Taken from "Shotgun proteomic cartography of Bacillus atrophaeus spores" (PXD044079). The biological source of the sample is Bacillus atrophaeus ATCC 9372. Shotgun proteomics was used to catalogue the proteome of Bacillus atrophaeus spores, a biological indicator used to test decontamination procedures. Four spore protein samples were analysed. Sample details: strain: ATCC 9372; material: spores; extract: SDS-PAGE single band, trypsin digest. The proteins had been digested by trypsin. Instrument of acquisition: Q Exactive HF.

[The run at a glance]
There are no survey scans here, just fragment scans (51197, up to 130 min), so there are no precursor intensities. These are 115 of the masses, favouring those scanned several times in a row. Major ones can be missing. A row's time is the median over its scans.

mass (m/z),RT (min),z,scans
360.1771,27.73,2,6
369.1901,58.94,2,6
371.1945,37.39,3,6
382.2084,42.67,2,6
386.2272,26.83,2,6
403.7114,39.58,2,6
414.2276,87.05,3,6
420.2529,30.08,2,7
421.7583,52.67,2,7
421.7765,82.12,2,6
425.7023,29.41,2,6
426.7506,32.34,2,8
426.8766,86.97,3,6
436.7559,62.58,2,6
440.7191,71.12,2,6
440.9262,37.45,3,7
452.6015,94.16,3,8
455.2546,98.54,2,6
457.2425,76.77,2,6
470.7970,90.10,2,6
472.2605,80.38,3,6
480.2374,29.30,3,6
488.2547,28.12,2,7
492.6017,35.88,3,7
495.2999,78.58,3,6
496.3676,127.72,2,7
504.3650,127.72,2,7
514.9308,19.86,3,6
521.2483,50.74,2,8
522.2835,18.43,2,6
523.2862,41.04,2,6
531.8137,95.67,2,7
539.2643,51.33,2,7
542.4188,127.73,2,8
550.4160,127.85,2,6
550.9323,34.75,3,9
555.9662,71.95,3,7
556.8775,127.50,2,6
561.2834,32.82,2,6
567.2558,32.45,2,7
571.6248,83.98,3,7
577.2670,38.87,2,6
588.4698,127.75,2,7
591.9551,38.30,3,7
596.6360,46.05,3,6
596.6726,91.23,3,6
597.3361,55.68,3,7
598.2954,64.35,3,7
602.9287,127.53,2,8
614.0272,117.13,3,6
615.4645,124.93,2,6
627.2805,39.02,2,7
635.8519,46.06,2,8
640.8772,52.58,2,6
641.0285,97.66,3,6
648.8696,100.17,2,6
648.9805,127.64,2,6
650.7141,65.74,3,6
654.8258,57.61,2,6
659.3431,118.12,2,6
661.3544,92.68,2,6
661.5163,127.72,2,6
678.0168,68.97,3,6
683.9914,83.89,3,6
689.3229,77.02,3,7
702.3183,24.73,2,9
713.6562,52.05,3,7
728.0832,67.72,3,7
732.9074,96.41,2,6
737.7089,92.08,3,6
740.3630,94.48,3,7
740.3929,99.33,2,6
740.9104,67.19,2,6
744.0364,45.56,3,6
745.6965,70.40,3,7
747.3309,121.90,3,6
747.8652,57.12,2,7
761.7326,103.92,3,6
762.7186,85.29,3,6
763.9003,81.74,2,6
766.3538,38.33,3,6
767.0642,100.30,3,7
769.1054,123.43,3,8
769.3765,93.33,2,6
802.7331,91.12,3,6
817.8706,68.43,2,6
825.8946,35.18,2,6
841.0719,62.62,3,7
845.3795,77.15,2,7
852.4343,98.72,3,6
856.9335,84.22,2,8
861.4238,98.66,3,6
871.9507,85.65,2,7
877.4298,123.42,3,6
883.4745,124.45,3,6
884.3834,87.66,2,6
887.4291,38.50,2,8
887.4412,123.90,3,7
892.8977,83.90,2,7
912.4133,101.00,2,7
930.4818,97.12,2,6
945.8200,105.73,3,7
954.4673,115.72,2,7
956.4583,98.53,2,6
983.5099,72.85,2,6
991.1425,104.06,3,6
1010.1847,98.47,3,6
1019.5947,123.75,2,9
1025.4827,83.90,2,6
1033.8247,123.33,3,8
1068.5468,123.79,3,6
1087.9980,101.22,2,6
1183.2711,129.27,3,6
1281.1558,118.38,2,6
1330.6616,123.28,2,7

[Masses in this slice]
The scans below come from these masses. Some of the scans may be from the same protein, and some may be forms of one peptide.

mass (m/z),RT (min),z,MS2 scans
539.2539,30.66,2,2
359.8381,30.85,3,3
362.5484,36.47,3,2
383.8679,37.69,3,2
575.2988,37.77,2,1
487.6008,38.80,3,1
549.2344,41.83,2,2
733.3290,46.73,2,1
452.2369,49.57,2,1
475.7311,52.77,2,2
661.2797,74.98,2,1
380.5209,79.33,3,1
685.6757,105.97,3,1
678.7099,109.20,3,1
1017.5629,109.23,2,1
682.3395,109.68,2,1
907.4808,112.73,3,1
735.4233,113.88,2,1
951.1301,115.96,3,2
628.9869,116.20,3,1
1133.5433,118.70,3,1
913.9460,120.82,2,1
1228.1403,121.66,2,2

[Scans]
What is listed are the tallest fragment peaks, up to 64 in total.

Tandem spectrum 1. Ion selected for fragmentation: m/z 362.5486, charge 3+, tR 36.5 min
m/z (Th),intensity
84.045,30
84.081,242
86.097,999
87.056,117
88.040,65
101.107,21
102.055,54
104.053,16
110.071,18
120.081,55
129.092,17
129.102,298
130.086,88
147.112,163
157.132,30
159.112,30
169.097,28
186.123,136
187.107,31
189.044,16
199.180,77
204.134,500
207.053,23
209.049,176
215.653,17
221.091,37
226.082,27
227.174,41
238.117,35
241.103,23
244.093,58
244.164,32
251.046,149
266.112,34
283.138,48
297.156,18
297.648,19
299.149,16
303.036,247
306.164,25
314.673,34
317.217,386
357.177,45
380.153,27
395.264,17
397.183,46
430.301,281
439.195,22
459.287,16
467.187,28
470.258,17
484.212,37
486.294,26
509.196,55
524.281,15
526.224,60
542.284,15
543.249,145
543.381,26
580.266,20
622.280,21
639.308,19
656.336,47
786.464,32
Interpretation: NGKNELLLGK
Reliability: 99%
Close rivals: none
Ion assignments: imm(E-H2O) at 84.045, imm(K-NH3) at 84.081, imm(L/I) at 86.097, a1 at 87.056, imm(K) at 101.107, imm(E) at 102.055, y1-H2O at 129.102, y1-NH3 at 130.086, y1 at 147.112, y3 2+ at 159.112, y2-H2O at 186.123, y2-NH3 at 187.107, int LL-CO at 199.180, y2 at 204.134, y4 2+ at 215.653, int NE-H2O at 226.082, int LL at 227.174, int NE at 244.093, b3-NH3 at 283.138, y3 at 317.217, int NEL at 357.177, b4-NH3 at 397.183, y4 at 430.301, b9 2+ at 470.258, y9 2+ at 486.294, b5-NH3 at 526.224, b5 at 543.249, y5 at 543.381, b6-NH3 at 639.308, b6 at 656.336, y7 at 786.464

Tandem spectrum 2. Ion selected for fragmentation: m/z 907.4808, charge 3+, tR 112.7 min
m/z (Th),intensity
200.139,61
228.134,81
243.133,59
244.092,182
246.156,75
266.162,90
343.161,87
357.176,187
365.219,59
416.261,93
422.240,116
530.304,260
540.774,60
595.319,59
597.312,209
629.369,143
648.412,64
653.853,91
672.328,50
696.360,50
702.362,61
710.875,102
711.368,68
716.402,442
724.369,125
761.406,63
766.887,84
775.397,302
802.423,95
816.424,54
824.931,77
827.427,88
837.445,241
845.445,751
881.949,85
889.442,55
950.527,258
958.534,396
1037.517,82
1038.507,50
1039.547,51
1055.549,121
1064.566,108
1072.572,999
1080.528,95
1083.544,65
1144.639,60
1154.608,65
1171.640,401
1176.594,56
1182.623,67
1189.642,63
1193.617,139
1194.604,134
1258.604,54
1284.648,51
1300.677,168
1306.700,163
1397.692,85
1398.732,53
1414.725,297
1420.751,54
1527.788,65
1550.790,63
Interpretation: HKTLDEIINELNEVNLESVNGLAR
Reliability: 99%
Close rivals: none
Ion assignments: int IN-CO at 200.139, int IN at 228.134, int EI at 243.133, int NE at 244.092, y2 at 246.156, b2 at 266.162, int NEV at 343.161, int INE at 357.176, y4 at 416.261, y5 at 530.304, b5 at 595.319, b10 2+ at 597.312, y6 at 629.369, b11 2+ at 653.853, b12-NH3 2+ at 702.362, b12 2+ at 710.875, y7 at 716.402, b6 at 724.369, b13-NH3 2+ at 766.887, b13 2+ at 775.397, b14-NH3 2+ at 816.424, b14 2+ at 824.931, y8-H2O at 827.427, b7 at 837.445, y8 at 845.445, b15 2+ at 881.949, b8 at 950.527, y9 at 958.534, b18-H2O 2+ at 1037.517, y10-NH3 at 1055.549, b9 at 1064.566, y10 at 1072.572, y11-NH3 at 1154.608, y11 at 1171.640, b10-NH3 at 1176.594, b10 at 1193.617, y12 at 1300.677, b11 at 1306.700, y13-NH3 at 1397.692, y13 at 1414.725, b12 at 1420.751, y14 at 1527.788

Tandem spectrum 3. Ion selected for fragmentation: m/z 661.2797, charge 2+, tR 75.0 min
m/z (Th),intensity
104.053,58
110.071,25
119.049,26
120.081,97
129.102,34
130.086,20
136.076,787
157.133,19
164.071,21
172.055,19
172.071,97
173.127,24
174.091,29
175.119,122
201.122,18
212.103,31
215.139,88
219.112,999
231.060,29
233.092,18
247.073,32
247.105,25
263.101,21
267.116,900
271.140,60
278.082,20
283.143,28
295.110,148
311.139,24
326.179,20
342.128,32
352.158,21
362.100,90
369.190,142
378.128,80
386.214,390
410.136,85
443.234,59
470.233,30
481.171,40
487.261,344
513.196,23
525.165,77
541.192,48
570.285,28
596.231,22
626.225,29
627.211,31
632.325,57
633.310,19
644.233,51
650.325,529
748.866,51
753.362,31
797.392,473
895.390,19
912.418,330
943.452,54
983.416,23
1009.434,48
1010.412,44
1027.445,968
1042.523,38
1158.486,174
Interpretation: YMDDFYTPNR
Reliability: 99%
Close rivals: none
Ion assignments: imm(M) at 104.053, imm(F) at 120.081, imm(Y) at 136.076, y1 at 175.119, int PN at 212.103, int DD at 231.060, int MD at 247.073, int DF at 263.101, a2 at 267.116, int FY-CO at 283.143, b2 at 295.110, int FY at 311.139, int MDD at 362.100, y3-NH3 at 369.190, int DDF at 378.128, y3 at 386.214, b3 at 410.136, y4-NH3 at 470.233, y4 at 487.261, b4 at 525.165, int DDFY at 541.192, y5 at 650.325, y6 at 797.392, y7-NH3 at 895.390, y7 at 912.418, y8-H2O at 1009.434, y8-NH3 at 1010.412, y8 at 1027.445, y9 at 1158.486

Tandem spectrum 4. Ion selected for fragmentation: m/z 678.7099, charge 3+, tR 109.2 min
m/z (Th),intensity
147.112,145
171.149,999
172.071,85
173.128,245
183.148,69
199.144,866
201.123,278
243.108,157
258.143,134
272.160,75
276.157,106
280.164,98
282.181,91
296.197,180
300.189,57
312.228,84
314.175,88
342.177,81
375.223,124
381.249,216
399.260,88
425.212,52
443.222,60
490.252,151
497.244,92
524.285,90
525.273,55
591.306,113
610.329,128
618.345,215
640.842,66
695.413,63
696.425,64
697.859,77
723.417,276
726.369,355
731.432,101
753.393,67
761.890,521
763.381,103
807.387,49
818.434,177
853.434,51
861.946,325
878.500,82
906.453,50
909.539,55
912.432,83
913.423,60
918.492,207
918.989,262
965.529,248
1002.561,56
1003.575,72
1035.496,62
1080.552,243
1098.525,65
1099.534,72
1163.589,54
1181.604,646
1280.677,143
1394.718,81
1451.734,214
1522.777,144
Interpretation: VVISIAGNVTDSFIKDVEK
Reliability: 99%
Close rivals: none
Ion assignments: y1 at 147.112, a2 at 171.149, int GN at 172.071, int IS-CO at 173.128, b2 at 199.144, int IS at 201.123, int AGN at 243.108, y2-H2O at 258.143, int SIA at 272.160, y2 at 276.157, int VIS-H2O at 282.181, int VIS at 300.189, b3 at 312.228, int AGNV at 342.177, y3 at 375.223, b4-H2O at 381.249, b4 at 399.260, y4 at 490.252, y10 2+ at 591.306, y5 at 618.345, y11 2+ at 640.842, y12 2+ at 697.859, y13 2+ at 726.369, y6 at 731.432, y14 2+ at 761.890, y15 2+ at 818.434, y16-NH3 2+ at 853.434, y16 2+ at 861.946, y7 at 878.500, y17 2+ at 918.492, y17 2+ M+1 at 918.989, y8 at 965.529, y9 at 1080.552, y10-H2O at 1163.589, y10 at 1181.604, y11 at 1280.677, y12 at 1394.718, y13 at 1451.734, y14 at 1522.777

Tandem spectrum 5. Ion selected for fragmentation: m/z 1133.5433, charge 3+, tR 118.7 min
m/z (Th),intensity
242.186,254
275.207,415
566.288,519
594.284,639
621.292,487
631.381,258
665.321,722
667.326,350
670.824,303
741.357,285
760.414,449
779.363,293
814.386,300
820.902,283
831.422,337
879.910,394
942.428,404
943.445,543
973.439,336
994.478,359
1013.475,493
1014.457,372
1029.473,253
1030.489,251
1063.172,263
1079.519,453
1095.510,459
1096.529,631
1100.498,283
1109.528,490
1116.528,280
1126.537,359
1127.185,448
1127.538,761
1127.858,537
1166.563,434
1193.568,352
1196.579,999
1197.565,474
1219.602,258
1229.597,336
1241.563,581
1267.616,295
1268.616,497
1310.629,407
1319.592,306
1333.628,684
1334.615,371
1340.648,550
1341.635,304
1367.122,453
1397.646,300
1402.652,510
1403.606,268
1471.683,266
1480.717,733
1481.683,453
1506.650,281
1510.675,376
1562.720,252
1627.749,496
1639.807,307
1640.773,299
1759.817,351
Interpretation: VLDEHANYALDVLADMFFHSSFDENELKK via the M+1 peak
Reliability: 99%
Close rivals: none
Ion assignments: int LK at 242.186, y2 at 275.207, a5 at 566.288, b5 at 594.284, b11 2+ at 621.292, y5 at 631.381, b6 at 665.321, y11 2+ at 667.326, b12 2+ at 670.824, y6 at 760.414, b7 at 779.363, y13 2+ at 814.386, y14 2+ at 879.910, b8 at 942.428, b9 at 1013.475, y17 2+ at 1029.473, y9 at 1109.528, b10 at 1126.537, precursor-H2O 3+ at 1127.185, precursor-NH3 3+ at 1127.538, y10 at 1196.579, y21-H2O 2+ at 1219.602, b11 at 1241.563, b23 2+ at 1319.592, y11 at 1333.628, b12 at 1340.648, y23 2+ at 1367.122, y24 2+ at 1402.652, y12 at 1480.717, y13 at 1627.749, b15 at 1639.807, y28-H2O 2+ at 1640.773

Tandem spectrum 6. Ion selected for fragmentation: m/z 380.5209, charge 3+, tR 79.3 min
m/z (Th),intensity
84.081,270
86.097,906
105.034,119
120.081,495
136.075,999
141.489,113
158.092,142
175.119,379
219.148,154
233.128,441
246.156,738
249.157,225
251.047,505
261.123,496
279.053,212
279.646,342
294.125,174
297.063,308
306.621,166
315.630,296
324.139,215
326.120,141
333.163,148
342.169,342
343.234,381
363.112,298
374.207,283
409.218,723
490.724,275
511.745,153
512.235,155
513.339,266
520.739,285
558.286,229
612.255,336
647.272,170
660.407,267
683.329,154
Interpretation: unidentified

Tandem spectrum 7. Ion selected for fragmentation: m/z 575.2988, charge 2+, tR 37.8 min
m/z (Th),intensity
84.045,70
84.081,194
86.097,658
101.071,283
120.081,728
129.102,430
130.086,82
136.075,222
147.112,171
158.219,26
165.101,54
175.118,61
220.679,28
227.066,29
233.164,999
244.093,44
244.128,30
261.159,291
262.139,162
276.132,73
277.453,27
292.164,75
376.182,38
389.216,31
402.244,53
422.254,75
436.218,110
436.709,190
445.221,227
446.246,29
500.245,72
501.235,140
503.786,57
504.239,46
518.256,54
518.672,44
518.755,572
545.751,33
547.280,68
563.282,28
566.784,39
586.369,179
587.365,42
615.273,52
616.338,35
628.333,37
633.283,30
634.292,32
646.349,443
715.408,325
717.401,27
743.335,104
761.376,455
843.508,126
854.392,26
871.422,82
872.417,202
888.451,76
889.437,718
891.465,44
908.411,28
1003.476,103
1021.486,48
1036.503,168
Interpretation: LFQDVREDK
Reliability: 99%
Close rivals: none
Ion assignments: imm(E-H2O) at 84.045, imm(K-NH3) at 84.081, imm(L/I) at 86.097, imm(Q) at 101.071, imm(F) at 120.081, y1-H2O at 129.102, y1-NH3 at 130.086, y1 at 147.112, a2 at 233.164, int QD at 244.093, y2-H2O at 244.128, b2 at 261.159, y2 at 262.139, int FQ at 276.132, b3 at 389.216, b7-NH3 2+ at 436.218, y7-NH3 2+ at 436.709, y7 2+ at 445.221, int DVRE at 500.245, b4 at 504.239, y8 2+ at 518.755, y4 at 547.280, precursor-NH3 2+ at 566.784, y5-H2O at 628.333, y5 at 646.349, y6 at 761.376, b7-NH3 at 871.422, b7 at 888.451, y7 at 889.437, b8 at 1003.476, y8 at 1036.503

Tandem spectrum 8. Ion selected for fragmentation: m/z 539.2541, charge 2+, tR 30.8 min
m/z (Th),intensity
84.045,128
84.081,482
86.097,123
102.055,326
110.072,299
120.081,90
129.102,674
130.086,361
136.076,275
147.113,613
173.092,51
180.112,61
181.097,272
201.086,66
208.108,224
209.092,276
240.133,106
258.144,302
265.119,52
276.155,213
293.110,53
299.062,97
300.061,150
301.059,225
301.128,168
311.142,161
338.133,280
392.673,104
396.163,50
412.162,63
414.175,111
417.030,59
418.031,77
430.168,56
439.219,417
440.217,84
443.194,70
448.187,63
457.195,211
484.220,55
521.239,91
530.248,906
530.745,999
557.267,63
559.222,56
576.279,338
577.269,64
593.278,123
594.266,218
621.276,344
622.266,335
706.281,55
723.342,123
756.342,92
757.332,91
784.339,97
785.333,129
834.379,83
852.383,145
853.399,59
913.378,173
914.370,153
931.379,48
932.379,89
Interpretation: QPEFHYEK
Reliability: 99%
Close rivals: none
Ion assignments: imm(E-H2O) at 84.045, imm(K-NH3) at 84.081, imm(E) at 102.055, imm(H) at 110.072, imm(F) at 120.081, y1-H2O at 129.102, y1-NH3 at 130.086, imm(Y) at 136.076, y1 at 147.113, b2-H2O at 208.108, b2-NH3 at 209.092, y2-H2O at 258.144, y2 at 276.155, int HY at 301.128, b5-H2O 2+ at 311.142, b3-NH3 at 338.133, b6-H2O 2+ at 392.673, int EFH-H2O at 396.163, int EFH at 414.175, y3 at 439.219, b7-H2O 2+ at 457.195, b4-H2O at 484.220, precursor-H2O 2+ at 530.248, precursor-NH3 2+ at 530.745, y4 at 576.279, b5-H2O at 621.276, b5-NH3 at 622.266, y5 at 723.342, b6-H2O at 784.339, b6-NH3 at 785.333, y6-H2O at 834.379, y6 at 852.383, b7-H2O at 913.378, b7-NH3 at 914.370, b7 at 931.379

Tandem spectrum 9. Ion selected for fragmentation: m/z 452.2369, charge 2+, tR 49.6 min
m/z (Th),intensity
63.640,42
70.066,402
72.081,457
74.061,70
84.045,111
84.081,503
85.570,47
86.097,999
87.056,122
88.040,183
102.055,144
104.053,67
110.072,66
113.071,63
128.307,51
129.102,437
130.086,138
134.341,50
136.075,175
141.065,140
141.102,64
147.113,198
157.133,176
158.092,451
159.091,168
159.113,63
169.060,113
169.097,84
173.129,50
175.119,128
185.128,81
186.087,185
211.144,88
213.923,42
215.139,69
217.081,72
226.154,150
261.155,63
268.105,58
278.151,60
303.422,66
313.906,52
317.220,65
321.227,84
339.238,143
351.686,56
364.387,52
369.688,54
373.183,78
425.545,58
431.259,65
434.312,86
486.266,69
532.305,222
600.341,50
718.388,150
Interpretation: NAWTNGLK
Reliability: 99%
Close rivals: none
Ion assignments: imm(T) at 74.061, imm(K-NH3) at 84.081, imm(L/I) at 86.097, a1 at 87.056, y1-H2O at 129.102, y1-NH3 at 130.086, y1 at 147.113, a2 at 158.092, imm(W) at 159.091, b2-NH3 at 169.060, b2 at 186.087, y3 at 317.220, y4 at 431.259, y5 at 532.305, y6 at 718.388

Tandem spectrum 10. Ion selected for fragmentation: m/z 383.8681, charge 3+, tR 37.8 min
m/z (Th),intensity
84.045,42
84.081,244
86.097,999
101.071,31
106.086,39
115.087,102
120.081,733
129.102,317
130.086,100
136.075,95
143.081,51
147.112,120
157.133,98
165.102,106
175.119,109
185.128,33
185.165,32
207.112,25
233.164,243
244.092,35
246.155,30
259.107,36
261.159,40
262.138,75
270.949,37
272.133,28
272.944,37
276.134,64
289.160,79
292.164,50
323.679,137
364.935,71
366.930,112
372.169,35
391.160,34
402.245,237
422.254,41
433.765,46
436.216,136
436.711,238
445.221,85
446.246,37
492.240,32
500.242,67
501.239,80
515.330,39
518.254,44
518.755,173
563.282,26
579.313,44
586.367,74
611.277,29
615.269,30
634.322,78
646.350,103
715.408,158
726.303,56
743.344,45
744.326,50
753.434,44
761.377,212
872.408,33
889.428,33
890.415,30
The same neutral mass as scan 7, at another charge and at about the same time. Shared peaks include scan 7's b2, y1, y2, y5, y6, y7, y7 2+ and y8 2+.
Interpretation: LFQDVREDK
Reliability: 99%
Close rivals: none
Ion assignments: imm(E-H2O) at 84.045, imm(K-NH3) at 84.081, imm(L/I) at 86.097, imm(Q) at 101.071, imm(F) at 120.081, y1-H2O at 129.102, y1-NH3 at 130.086, y1 at 147.112, a2 at 233.164, int QD at 244.092, b2 at 261.159, y2 at 262.138, int FQ at 276.134, y5 2+ at 323.679, int FQD at 391.160, b7-NH3 2+ at 436.216, y7-NH3 2+ at 436.711, y7 2+ at 445.221, int DVRE at 500.242, y8 2+ at 518.755, y5 at 646.350, y6 at 761.377, y7-NH3 at 872.408, y7 at 889.428
Probably mixed in: AAYKEAILNR/3 at m/z 383.55, with b2 at 143.081, y1 at 175.119, y2 at 289.160, y3 at 402.245, y4 at 515.330, b5 at 563.282, y5 at 586.367, b6 at 634.322, y6 at 715.408

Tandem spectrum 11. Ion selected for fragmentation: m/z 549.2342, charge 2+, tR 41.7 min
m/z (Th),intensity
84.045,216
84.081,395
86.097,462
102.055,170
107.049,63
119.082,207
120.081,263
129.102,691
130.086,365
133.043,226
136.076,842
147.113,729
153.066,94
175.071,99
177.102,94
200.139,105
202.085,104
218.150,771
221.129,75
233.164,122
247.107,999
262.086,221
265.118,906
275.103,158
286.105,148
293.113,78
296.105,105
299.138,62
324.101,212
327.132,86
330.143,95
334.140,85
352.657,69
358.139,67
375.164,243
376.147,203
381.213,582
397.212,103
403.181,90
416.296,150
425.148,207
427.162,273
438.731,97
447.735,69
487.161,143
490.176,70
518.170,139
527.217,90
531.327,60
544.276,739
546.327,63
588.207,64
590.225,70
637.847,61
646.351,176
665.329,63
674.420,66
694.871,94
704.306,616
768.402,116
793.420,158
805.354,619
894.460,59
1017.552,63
Interpretation: EYTC[Carbamidomethyl]YYAK
Reliability: 99%
Close rivals: none
Ion assignments: imm(E-H2O) at 84.045, imm(K-NH3) at 84.081, a1 at 102.055, y1-H2O at 129.102, y1-NH3 at 130.086, imm(C(cam)) at 133.043, imm(Y) at 136.076, y1 at 147.113, y2-H2O at 200.139, y2 at 218.150, int TC[Carbamidomethyl] at 262.086, a2 at 265.118, b2-H2O at 275.103, b2 at 293.113, int C[Carbamidomethyl]Y-CO at 296.105, int YY-CO at 299.138, int C[Carbamidomethyl]Y at 324.101, int YY at 327.132, y5 2+ at 352.657, b3-H2O at 376.147, y3 at 381.213, y6 2+ at 403.181, int YTC[Carbamidomethyl] at 425.148, int C[Carbamidomethyl]YY at 487.161, y4 at 544.276, int YTC[Carbamidomethyl]Y at 588.207, y5 at 704.306, y6 at 805.354

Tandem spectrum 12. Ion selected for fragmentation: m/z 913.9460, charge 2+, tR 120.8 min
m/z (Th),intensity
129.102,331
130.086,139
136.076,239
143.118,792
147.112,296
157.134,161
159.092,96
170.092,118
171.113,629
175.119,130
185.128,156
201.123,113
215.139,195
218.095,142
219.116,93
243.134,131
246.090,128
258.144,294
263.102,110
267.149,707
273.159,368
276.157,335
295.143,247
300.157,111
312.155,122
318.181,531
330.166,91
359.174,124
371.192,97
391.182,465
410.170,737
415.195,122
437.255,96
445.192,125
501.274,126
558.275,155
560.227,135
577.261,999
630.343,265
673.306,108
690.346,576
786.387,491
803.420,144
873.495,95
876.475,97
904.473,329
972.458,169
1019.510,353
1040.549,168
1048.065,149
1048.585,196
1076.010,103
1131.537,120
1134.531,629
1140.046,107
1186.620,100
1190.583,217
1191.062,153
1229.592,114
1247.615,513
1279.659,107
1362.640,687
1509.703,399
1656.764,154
Interpretation: AVFFDLDDTLLWDEK
Reliability: 99%
Close rivals: none
Ion assignments: y1-H2O at 129.102, y1-NH3 at 130.086, a2 at 143.118, y1 at 147.112, imm(W) at 159.092, b2 at 171.113, int TL at 215.139, y2-H2O at 258.144, int FD at 263.102, int FF-CO at 267.149, y2 at 276.157, int FF at 295.143, int DTL-H2O at 312.155, b3 at 318.181, int DTL at 330.166, y3 at 391.182, int FFD at 410.170, int LWD at 415.195, int LDDT at 445.192, y4-NH3 at 560.227, y4 at 577.261, y11-NH3 2+ at 673.306, y5 at 690.346, y6 at 803.420, y7 at 904.473, y8 at 1019.510, y9 at 1134.531, y10-H2O at 1229.592, y10 at 1247.615, y11 at 1362.640, y12 at 1509.703, y13 at 1656.764

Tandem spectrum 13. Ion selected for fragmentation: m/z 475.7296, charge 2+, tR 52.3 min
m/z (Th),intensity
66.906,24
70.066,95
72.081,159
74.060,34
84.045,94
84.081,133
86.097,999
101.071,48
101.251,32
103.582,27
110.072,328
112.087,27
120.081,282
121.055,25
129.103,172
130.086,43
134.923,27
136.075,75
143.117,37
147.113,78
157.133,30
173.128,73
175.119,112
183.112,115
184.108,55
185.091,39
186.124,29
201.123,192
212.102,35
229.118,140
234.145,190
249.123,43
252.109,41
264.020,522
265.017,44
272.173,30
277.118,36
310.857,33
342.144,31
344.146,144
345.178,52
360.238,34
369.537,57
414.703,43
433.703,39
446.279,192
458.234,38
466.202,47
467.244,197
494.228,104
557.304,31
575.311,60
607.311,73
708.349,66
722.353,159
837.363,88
Interpretation: LDDLMESK
Reliability: 99%
Close rivals: none
Ion assignments: imm(E-H2O) at 84.045, imm(K-NH3) at 84.081, imm(L/I) at 86.097, y1-H2O at 129.103, y1-NH3 at 130.086, y1 at 147.113, a2 at 201.123, b2 at 229.118, y2 at 234.145, b3 at 344.146, y3-H2O at 345.178, y4 at 494.228, y5 at 607.311, y7 at 837.363

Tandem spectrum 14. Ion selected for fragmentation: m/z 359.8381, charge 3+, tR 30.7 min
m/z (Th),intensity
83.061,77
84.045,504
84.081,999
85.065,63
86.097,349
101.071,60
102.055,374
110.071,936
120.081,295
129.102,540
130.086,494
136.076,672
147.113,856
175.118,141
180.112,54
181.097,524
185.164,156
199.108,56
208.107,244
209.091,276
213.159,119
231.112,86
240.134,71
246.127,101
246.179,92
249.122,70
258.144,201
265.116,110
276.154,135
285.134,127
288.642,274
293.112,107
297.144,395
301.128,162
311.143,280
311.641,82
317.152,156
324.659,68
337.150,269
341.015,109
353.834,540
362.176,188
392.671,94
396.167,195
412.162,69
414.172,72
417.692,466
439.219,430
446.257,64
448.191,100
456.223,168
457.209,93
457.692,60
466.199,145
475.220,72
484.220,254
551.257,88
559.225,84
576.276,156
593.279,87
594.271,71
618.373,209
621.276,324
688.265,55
Same neutral mass as scan 8, at another charge and at about the same time. Recurring here: that scan's y1, y2, y3 and y4.
Interpretation: QPEFHYEK
Reliability: 99%
Close rivals: none
Ion assignments: imm(E-H2O) at 84.045, imm(K-NH3) at 84.081, a1 at 101.071, imm(E) at 102.055, imm(H) at 110.071, imm(F) at 120.081, y1-H2O at 129.102, y1-NH3 at 130.086, imm(Y) at 136.076, y1 at 147.113, b2-H2O at 208.107, b2-NH3 at 209.091, y2-H2O at 258.144, int YE-CO at 265.116, y2 at 276.154, int FH at 285.134, y4 2+ at 288.642, int YE at 293.112, int HY at 301.128, b5-H2O 2+ at 311.143, y7 3+ at 317.152, b3-H2O at 337.150, precursor-H2O 3+ at 353.834, y5 2+ at 362.176, b6-H2O 2+ at 392.671, y6-H2O 2+ at 417.692, y3 at 439.219, b7 2+ at 466.199, y7 2+ at 475.220, b4-H2O at 484.220, y4 at 576.276, b5-H2O at 621.276

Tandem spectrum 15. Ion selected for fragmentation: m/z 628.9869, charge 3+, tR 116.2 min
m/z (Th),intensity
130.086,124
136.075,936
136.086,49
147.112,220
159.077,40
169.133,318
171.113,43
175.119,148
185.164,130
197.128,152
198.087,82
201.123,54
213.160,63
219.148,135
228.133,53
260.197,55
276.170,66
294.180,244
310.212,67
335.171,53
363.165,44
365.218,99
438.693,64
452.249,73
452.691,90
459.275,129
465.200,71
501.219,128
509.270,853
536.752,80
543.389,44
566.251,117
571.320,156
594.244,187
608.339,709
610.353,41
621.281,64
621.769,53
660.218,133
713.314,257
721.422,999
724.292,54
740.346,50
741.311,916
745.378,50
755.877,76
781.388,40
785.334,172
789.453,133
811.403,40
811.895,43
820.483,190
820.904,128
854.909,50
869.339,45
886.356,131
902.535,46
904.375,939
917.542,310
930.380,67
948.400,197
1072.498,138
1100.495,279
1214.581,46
Interpretation: no reliable match

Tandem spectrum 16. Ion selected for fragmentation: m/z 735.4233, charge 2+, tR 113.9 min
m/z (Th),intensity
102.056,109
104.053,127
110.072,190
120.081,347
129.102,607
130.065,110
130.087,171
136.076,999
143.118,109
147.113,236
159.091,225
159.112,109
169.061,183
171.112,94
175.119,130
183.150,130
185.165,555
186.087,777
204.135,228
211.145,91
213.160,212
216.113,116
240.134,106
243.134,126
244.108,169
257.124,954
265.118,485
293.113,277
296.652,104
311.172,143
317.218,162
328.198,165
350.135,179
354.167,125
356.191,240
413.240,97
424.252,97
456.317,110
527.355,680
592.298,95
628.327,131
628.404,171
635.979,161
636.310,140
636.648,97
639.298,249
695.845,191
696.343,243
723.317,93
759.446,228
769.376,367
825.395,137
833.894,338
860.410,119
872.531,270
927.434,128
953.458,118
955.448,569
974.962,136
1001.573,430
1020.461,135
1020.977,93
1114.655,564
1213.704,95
Interpretation: GQAVIELMTPLLGK
Reliability: 99%
Close rivals: none
Ion assignments: imm(E) at 102.056, imm(M) at 104.053, y1-H2O at 129.102, y1-NH3 at 130.087, y1 at 147.113, b2-NH3 at 169.061, b2 at 186.087, y2 at 204.135, b3 at 257.124, y3 at 317.218, a4 at 328.198, b4 at 356.191, int AVIE at 413.240, y5 at 527.355, y6 at 628.404, y7 at 759.446, y8 at 872.531, y9 at 1001.573, y10 at 1114.655

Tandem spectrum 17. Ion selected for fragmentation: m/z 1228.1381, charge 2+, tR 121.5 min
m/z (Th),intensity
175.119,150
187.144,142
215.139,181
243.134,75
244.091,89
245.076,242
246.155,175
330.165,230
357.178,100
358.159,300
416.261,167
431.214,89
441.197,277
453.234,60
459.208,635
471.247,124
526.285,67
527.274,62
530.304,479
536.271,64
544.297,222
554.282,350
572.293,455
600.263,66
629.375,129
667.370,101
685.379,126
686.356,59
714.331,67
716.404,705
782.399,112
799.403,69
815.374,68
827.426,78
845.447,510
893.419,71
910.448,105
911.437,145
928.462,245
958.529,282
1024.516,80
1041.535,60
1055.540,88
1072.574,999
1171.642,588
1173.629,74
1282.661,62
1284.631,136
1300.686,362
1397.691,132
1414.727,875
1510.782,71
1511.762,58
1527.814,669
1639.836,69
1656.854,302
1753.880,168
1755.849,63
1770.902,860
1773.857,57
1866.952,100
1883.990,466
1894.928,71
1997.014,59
Relative to scan 2, the neutral mass is about 265.16 Da lighter. Recurring here: that scan's y7, y8, y9, y10, y11, y12, y13 and y14. Shifted by that mass: that scan's b5 to 330.165 (b3 here), b6 to 459.208 (b4 here), b7 to 572.293 (b5 here), b8 to 685.379 (b6 here), b10 to 928.462 (b8 here).
Interpretation: TLDEIINELNEVNLESVNGLAR
Reliability: 99%
Close rivals: none
Ion assignments: y1 at 175.119, a2 at 187.144, b2 at 215.139, int EI at 243.134, int NE at 244.091, int DE at 245.076, y2 at 246.155, b3 at 330.165, int INE at 357.178, int LDE at 358.159, y4 at 416.261, a4 at 431.214, b4-H2O at 441.197, b4 at 459.208, int LDEI at 471.247, y5 at 530.304, a5 at 544.297, b5-H2O at 554.282, b5 at 572.293, y6 at 629.375, b6-H2O at 667.370, b6 at 685.379, y7 at 716.404, b7-NH3 at 782.399, y8 at 845.447, b8-H2O at 910.448, b8-NH3 at 911.437, b8 at 928.462, y9 at 958.529, b9-NH3 at 1024.516, y10-NH3 at 1055.540, y10 at 1072.574, y11 at 1171.642, b11 at 1284.631, y12 at 1300.686, y13-NH3 at 1397.691, y13 at 1414.727, y14-NH3 at 1510.782, y14 at 1527.814, y15-NH3 at 1639.836, y15 at 1656.854, y16-NH3 at 1753.880, y16 at 1770.902, y17-NH3 at 1866.952, y17 at 1883.990

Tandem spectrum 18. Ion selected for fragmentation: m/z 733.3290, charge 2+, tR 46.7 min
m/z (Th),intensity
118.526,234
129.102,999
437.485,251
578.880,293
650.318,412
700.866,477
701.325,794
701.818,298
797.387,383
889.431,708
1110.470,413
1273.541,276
Interpretation: KYM[Oxidation]DDFYTPNR
Reliability: 60%
Close rivals: none
Ion assignments: y5 at 650.318, precursor-CH4SO 2+ at 701.325, y6 at 797.387, b10-H2O at 1273.541

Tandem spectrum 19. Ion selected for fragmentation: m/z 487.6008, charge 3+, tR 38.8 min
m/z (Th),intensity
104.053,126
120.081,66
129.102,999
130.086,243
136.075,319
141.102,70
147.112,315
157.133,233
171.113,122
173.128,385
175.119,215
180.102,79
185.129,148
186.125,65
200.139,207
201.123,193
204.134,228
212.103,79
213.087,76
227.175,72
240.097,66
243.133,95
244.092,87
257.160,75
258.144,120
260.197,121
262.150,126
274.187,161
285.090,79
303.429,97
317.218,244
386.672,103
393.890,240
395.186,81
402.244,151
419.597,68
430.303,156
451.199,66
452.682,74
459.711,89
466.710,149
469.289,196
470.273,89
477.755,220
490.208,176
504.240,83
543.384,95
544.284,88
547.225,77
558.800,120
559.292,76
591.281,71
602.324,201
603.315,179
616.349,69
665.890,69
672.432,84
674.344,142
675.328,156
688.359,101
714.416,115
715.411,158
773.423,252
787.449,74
Against scan 1, this peptide measures about 375.16 Da heavier. Recurring here: scan 1's y1, y2, y3, y4 and y5.
Interpretation: MSRN[Deamidated]GKNELLLGK
Reliability: 95%
Close rivals: none
Ion assignments: imm(M) at 104.053, y1-H2O at 129.102, y1-NH3 at 130.086, y1 at 147.112, y2-H2O at 186.125, y2 at 204.134, y3 at 317.218, b7-NH3 2+ at 386.672, b7 2+ at 395.186, y4 at 430.303, b8-NH3 2+ at 451.199, b8 2+ at 459.711, b4 at 490.208, y5 at 543.384, b5 at 547.225, y6 at 672.432, b6 at 675.328

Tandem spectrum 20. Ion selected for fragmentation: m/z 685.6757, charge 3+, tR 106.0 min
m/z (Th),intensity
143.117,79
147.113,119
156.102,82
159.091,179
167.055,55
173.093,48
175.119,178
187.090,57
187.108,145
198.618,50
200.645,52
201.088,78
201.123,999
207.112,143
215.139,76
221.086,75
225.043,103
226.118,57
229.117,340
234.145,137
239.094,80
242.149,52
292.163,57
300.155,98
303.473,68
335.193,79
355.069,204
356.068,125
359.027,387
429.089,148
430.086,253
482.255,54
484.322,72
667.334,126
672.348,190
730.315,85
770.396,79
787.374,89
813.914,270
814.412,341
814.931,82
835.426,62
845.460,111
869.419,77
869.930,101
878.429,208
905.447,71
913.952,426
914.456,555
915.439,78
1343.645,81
Interpretation: DIAESFDRIGGQVNAFTSK
Reliability: 99%
Close rivals: none
Ion assignments: y1 at 147.113, y3-H2O 2+ at 159.091, int AE-CO at 173.093, int AE at 201.088, a2 at 201.123, b2 at 229.117, y2 at 234.145, b3 at 300.155, y3 at 335.193, y4 at 482.255, y6 at 667.334, y14 2+ at 770.396, b15 2+ at 787.374, y15 2+ at 813.914, y15 2+ M+1 at 814.412, y16-H2O 2+ at 869.419, y16-NH3 2+ at 869.930, y16 2+ at 878.429, y17-NH3 2+ at 905.447, y17 2+ at 913.952, y17 2+ M+1 at 914.456

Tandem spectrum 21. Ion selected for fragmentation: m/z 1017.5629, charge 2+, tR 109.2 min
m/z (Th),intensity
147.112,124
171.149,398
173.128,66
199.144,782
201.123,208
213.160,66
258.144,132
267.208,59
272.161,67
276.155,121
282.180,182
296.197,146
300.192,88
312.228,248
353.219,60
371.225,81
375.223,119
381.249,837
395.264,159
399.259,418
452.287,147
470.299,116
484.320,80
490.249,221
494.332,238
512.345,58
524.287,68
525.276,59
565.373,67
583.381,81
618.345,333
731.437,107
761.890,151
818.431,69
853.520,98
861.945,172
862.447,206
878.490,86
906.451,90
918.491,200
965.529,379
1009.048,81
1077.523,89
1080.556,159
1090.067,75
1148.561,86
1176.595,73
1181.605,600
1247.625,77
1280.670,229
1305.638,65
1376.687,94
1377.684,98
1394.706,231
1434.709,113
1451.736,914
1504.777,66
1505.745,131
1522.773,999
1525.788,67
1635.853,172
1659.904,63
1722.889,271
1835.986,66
The same neutral mass as scan 4, at another charge and at about the same time. The peaks in common include scan 4's y11, y12, y13, y14, y14 2+, y15 2+, y16 2+ and y17 2+.
Interpretation: VVISIAGNVTDSFIKDVEK
Reliability: 99%
Close rivals: none
Ion assignments: y1 at 147.112, a2 at 171.149, int IS-CO at 173.128, b2 at 199.144, int IS at 201.123, int VI at 213.160, y2-H2O at 258.144, int SIA at 272.161, y2 at 276.155, int VIS-H2O at 282.180, int VIS at 300.192, b3 at 312.228, y3 at 375.223, b4-H2O at 381.249, b4 at 399.259, y4 at 490.249, b5-H2O at 494.332, b5 at 512.345, b6-H2O at 565.373, b6 at 583.381, y5 at 618.345, y14 2+ at 761.890, y15 2+ at 818.431, b9 at 853.520, y16 2+ at 861.945, y16 2+ M+1 at 862.447, y7 at 878.490, y17 2+ at 918.491, y8 at 965.529, precursor-NH3 2+ at 1009.048, y9 at 1080.556, y10 at 1181.605, y11 at 1280.670, y12-NH3 at 1377.684, y12 at 1394.706, y13-NH3 at 1434.709, y13 at 1451.736, y14-NH3 at 1505.745, y14 at 1522.773, y15 at 1635.853, b16 at 1659.904, y16 at 1722.889, y17 at 1835.986

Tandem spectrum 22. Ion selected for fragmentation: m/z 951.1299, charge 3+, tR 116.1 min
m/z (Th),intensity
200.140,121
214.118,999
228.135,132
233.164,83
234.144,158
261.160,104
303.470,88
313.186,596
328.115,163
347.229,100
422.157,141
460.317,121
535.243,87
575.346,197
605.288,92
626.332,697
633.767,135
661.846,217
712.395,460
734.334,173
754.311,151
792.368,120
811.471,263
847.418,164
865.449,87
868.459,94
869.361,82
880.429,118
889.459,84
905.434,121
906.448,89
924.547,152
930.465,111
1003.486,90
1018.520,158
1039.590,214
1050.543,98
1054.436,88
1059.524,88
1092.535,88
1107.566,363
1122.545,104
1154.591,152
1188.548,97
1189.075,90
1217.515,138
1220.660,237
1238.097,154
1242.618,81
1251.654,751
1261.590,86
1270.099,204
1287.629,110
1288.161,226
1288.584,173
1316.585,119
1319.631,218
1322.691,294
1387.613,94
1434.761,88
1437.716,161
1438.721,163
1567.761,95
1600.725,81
Interpretation: NVVYEEIKM[Oxidation]YEDAPDDIVHDLLSK
Reliability: 99%
Close rivals: none
Ion assignments: b2 at 214.118, y2 at 234.144, b3 at 313.186, int PDD at 328.115, y3 at 347.229, int YEE at 422.157, y4 at 460.317, y5 at 575.346, b5 at 605.288, y11 2+ at 626.332, y12 2+ at 661.846, y6 at 712.395, b6 at 734.334, y7 at 811.471, b7 at 847.418, y8 at 924.547, y18 2+ at 1059.524, b9 at 1122.545, y10 at 1154.591, y21-CH4SO 2+ at 1238.097, y11 at 1251.654, y21-NH3 2+ at 1261.590, y21 2+ at 1270.099, y22-CH4SO 2+ at 1287.629, y22 2+ at 1319.631, y12 at 1322.691, y13 at 1437.716, y13 M+1 at 1438.721, b13 at 1600.725

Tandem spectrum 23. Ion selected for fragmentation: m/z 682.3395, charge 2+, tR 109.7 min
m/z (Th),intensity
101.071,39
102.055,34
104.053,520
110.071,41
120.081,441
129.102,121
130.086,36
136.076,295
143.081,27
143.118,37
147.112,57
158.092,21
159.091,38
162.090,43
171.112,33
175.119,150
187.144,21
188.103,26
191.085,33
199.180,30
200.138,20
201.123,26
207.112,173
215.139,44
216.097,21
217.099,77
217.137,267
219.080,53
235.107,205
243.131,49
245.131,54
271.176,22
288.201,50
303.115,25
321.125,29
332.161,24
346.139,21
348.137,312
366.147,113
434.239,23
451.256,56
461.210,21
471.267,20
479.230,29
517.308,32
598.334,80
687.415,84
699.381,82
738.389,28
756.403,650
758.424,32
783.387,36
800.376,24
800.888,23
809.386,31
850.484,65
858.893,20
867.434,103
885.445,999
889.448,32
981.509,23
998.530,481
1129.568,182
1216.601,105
Interpretation: FSMIEGTFYLR
Reliability: 99%
Close rivals: none
Ion assignments: imm(E) at 102.055, imm(M) at 104.053, imm(F) at 120.081, imm(Y) at 136.076, y1-NH3 at 158.092, y1 at 175.119, int SM-CO at 191.085, a2 at 207.112, int IE-CO at 215.139, b2-H2O at 217.099, int MI-CO at 217.137, int SM at 219.080, b2 at 235.107, int IE at 243.131, int MI at 245.131, y2-NH3 at 271.176, y2 at 288.201, int SMI at 332.161, b3-H2O at 348.137, b3 at 366.147, y3-NH3 at 434.239, b4 at 479.230, y4 at 598.334, y5 at 699.381, y6-H2O at 738.389, y6 at 756.403, y7-H2O at 867.434, y7 at 885.445, y8-NH3 at 981.509, y8 at 998.530, y9 at 1129.568, y10 at 1216.601

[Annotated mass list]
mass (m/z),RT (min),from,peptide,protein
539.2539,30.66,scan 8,QPEFHYEK,MlpA (A0ABM5LWN6)
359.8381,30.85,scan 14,QPEFHYEK,MlpA (A0ABM5LWN6)
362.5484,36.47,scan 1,NGKNELLLGK,MlpA (A0ABM5LWN6)
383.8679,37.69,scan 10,LFQDVREDK,MlpA (A0ABM5LWN6)
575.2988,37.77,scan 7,LFQDVREDK,MlpA (A0ABM5LWN6)
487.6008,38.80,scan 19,MSRN[Deamidated]GKNELLLGK,MlpA (A0ABM5LWN6)
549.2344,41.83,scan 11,EYTC[Carbamidomethyl]YYAK,MlpA (A0ABM5LWN6)
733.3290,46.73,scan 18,KYM[Oxidation]DDFYTPNR (uncertain),"MlpA (A0ABM5LWN6), if the peptide is right"
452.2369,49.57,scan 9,NAWTNGLK,Phosphoserine phosphatase (A0ABN3ZGJ0)
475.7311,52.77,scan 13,LDDLMESK,YugN-like family protein (A0ABM5LWA6)
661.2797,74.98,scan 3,YMDDFYTPNR,MlpA (A0ABM5LWN6)
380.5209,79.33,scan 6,no label,-
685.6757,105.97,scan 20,DIAESFDRIGGQVNAFTSK,MlpA (A0ABM5LWN6)
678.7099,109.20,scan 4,VVISIAGNVTDSFIKDVEK,MlpA (A0ABM5LWN6)
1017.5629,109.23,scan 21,VVISIAGNVTDSFIKDVEK,MlpA (A0ABM5LWN6)
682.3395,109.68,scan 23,FSMIEGTFYLR,YugN-like family protein (A0ABM5LWA6)
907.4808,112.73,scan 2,HKTLDEIINELNEVNLESVNGLAR,MlpA (A0ABM5LWN6)
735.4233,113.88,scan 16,GQAVIELMTPLLGK,YugN-like family protein (A0ABM5LWA6)
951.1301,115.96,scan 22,NVVYEEIKM[Oxidation]YEDAPDDIVHDLLSK,MlpA (A0ABM5LWN6)
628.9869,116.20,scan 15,no label,-
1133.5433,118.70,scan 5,VLDEHANYALDVLADMFFHSSFDENELKK via the M+1 peak,MlpA (A0ABM5LWN6)
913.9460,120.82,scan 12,AVFFDLDDTLLWDEK,Phosphoserine phosphatase (A0ABN3ZGJ0)
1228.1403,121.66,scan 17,TLDEIINELNEVNLESVNGLAR,MlpA (A0ABM5LWN6)

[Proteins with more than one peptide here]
- Scans 1, 2, 3, 4, 5, 7, 8, 10, 11, 14, 17, 19, 20, 21 and 22: 12 peptides of MlpA (BATR1942_06160, A0ABM5LWN6). These scans cover residues 63-118, 121-144, 174-202, 218-225, 269-277 and 353-389 of its 410 residues. Scan 18 may belong here too.
- Scans 9 and 12: 2 peptides of Phosphoserine phosphatase (BATR1942_12250, A0ABN3ZGJ0). These scans cover residues 3-17 and 98-105 of its 261 residues.
- Scans 13, 16 and 23: 3 peptides of YugN-like family protein (BATR1942_05245, A0ABM5LWA6). These scans cover residues 18-25, 44-54 and 67-80 of its 119 residues.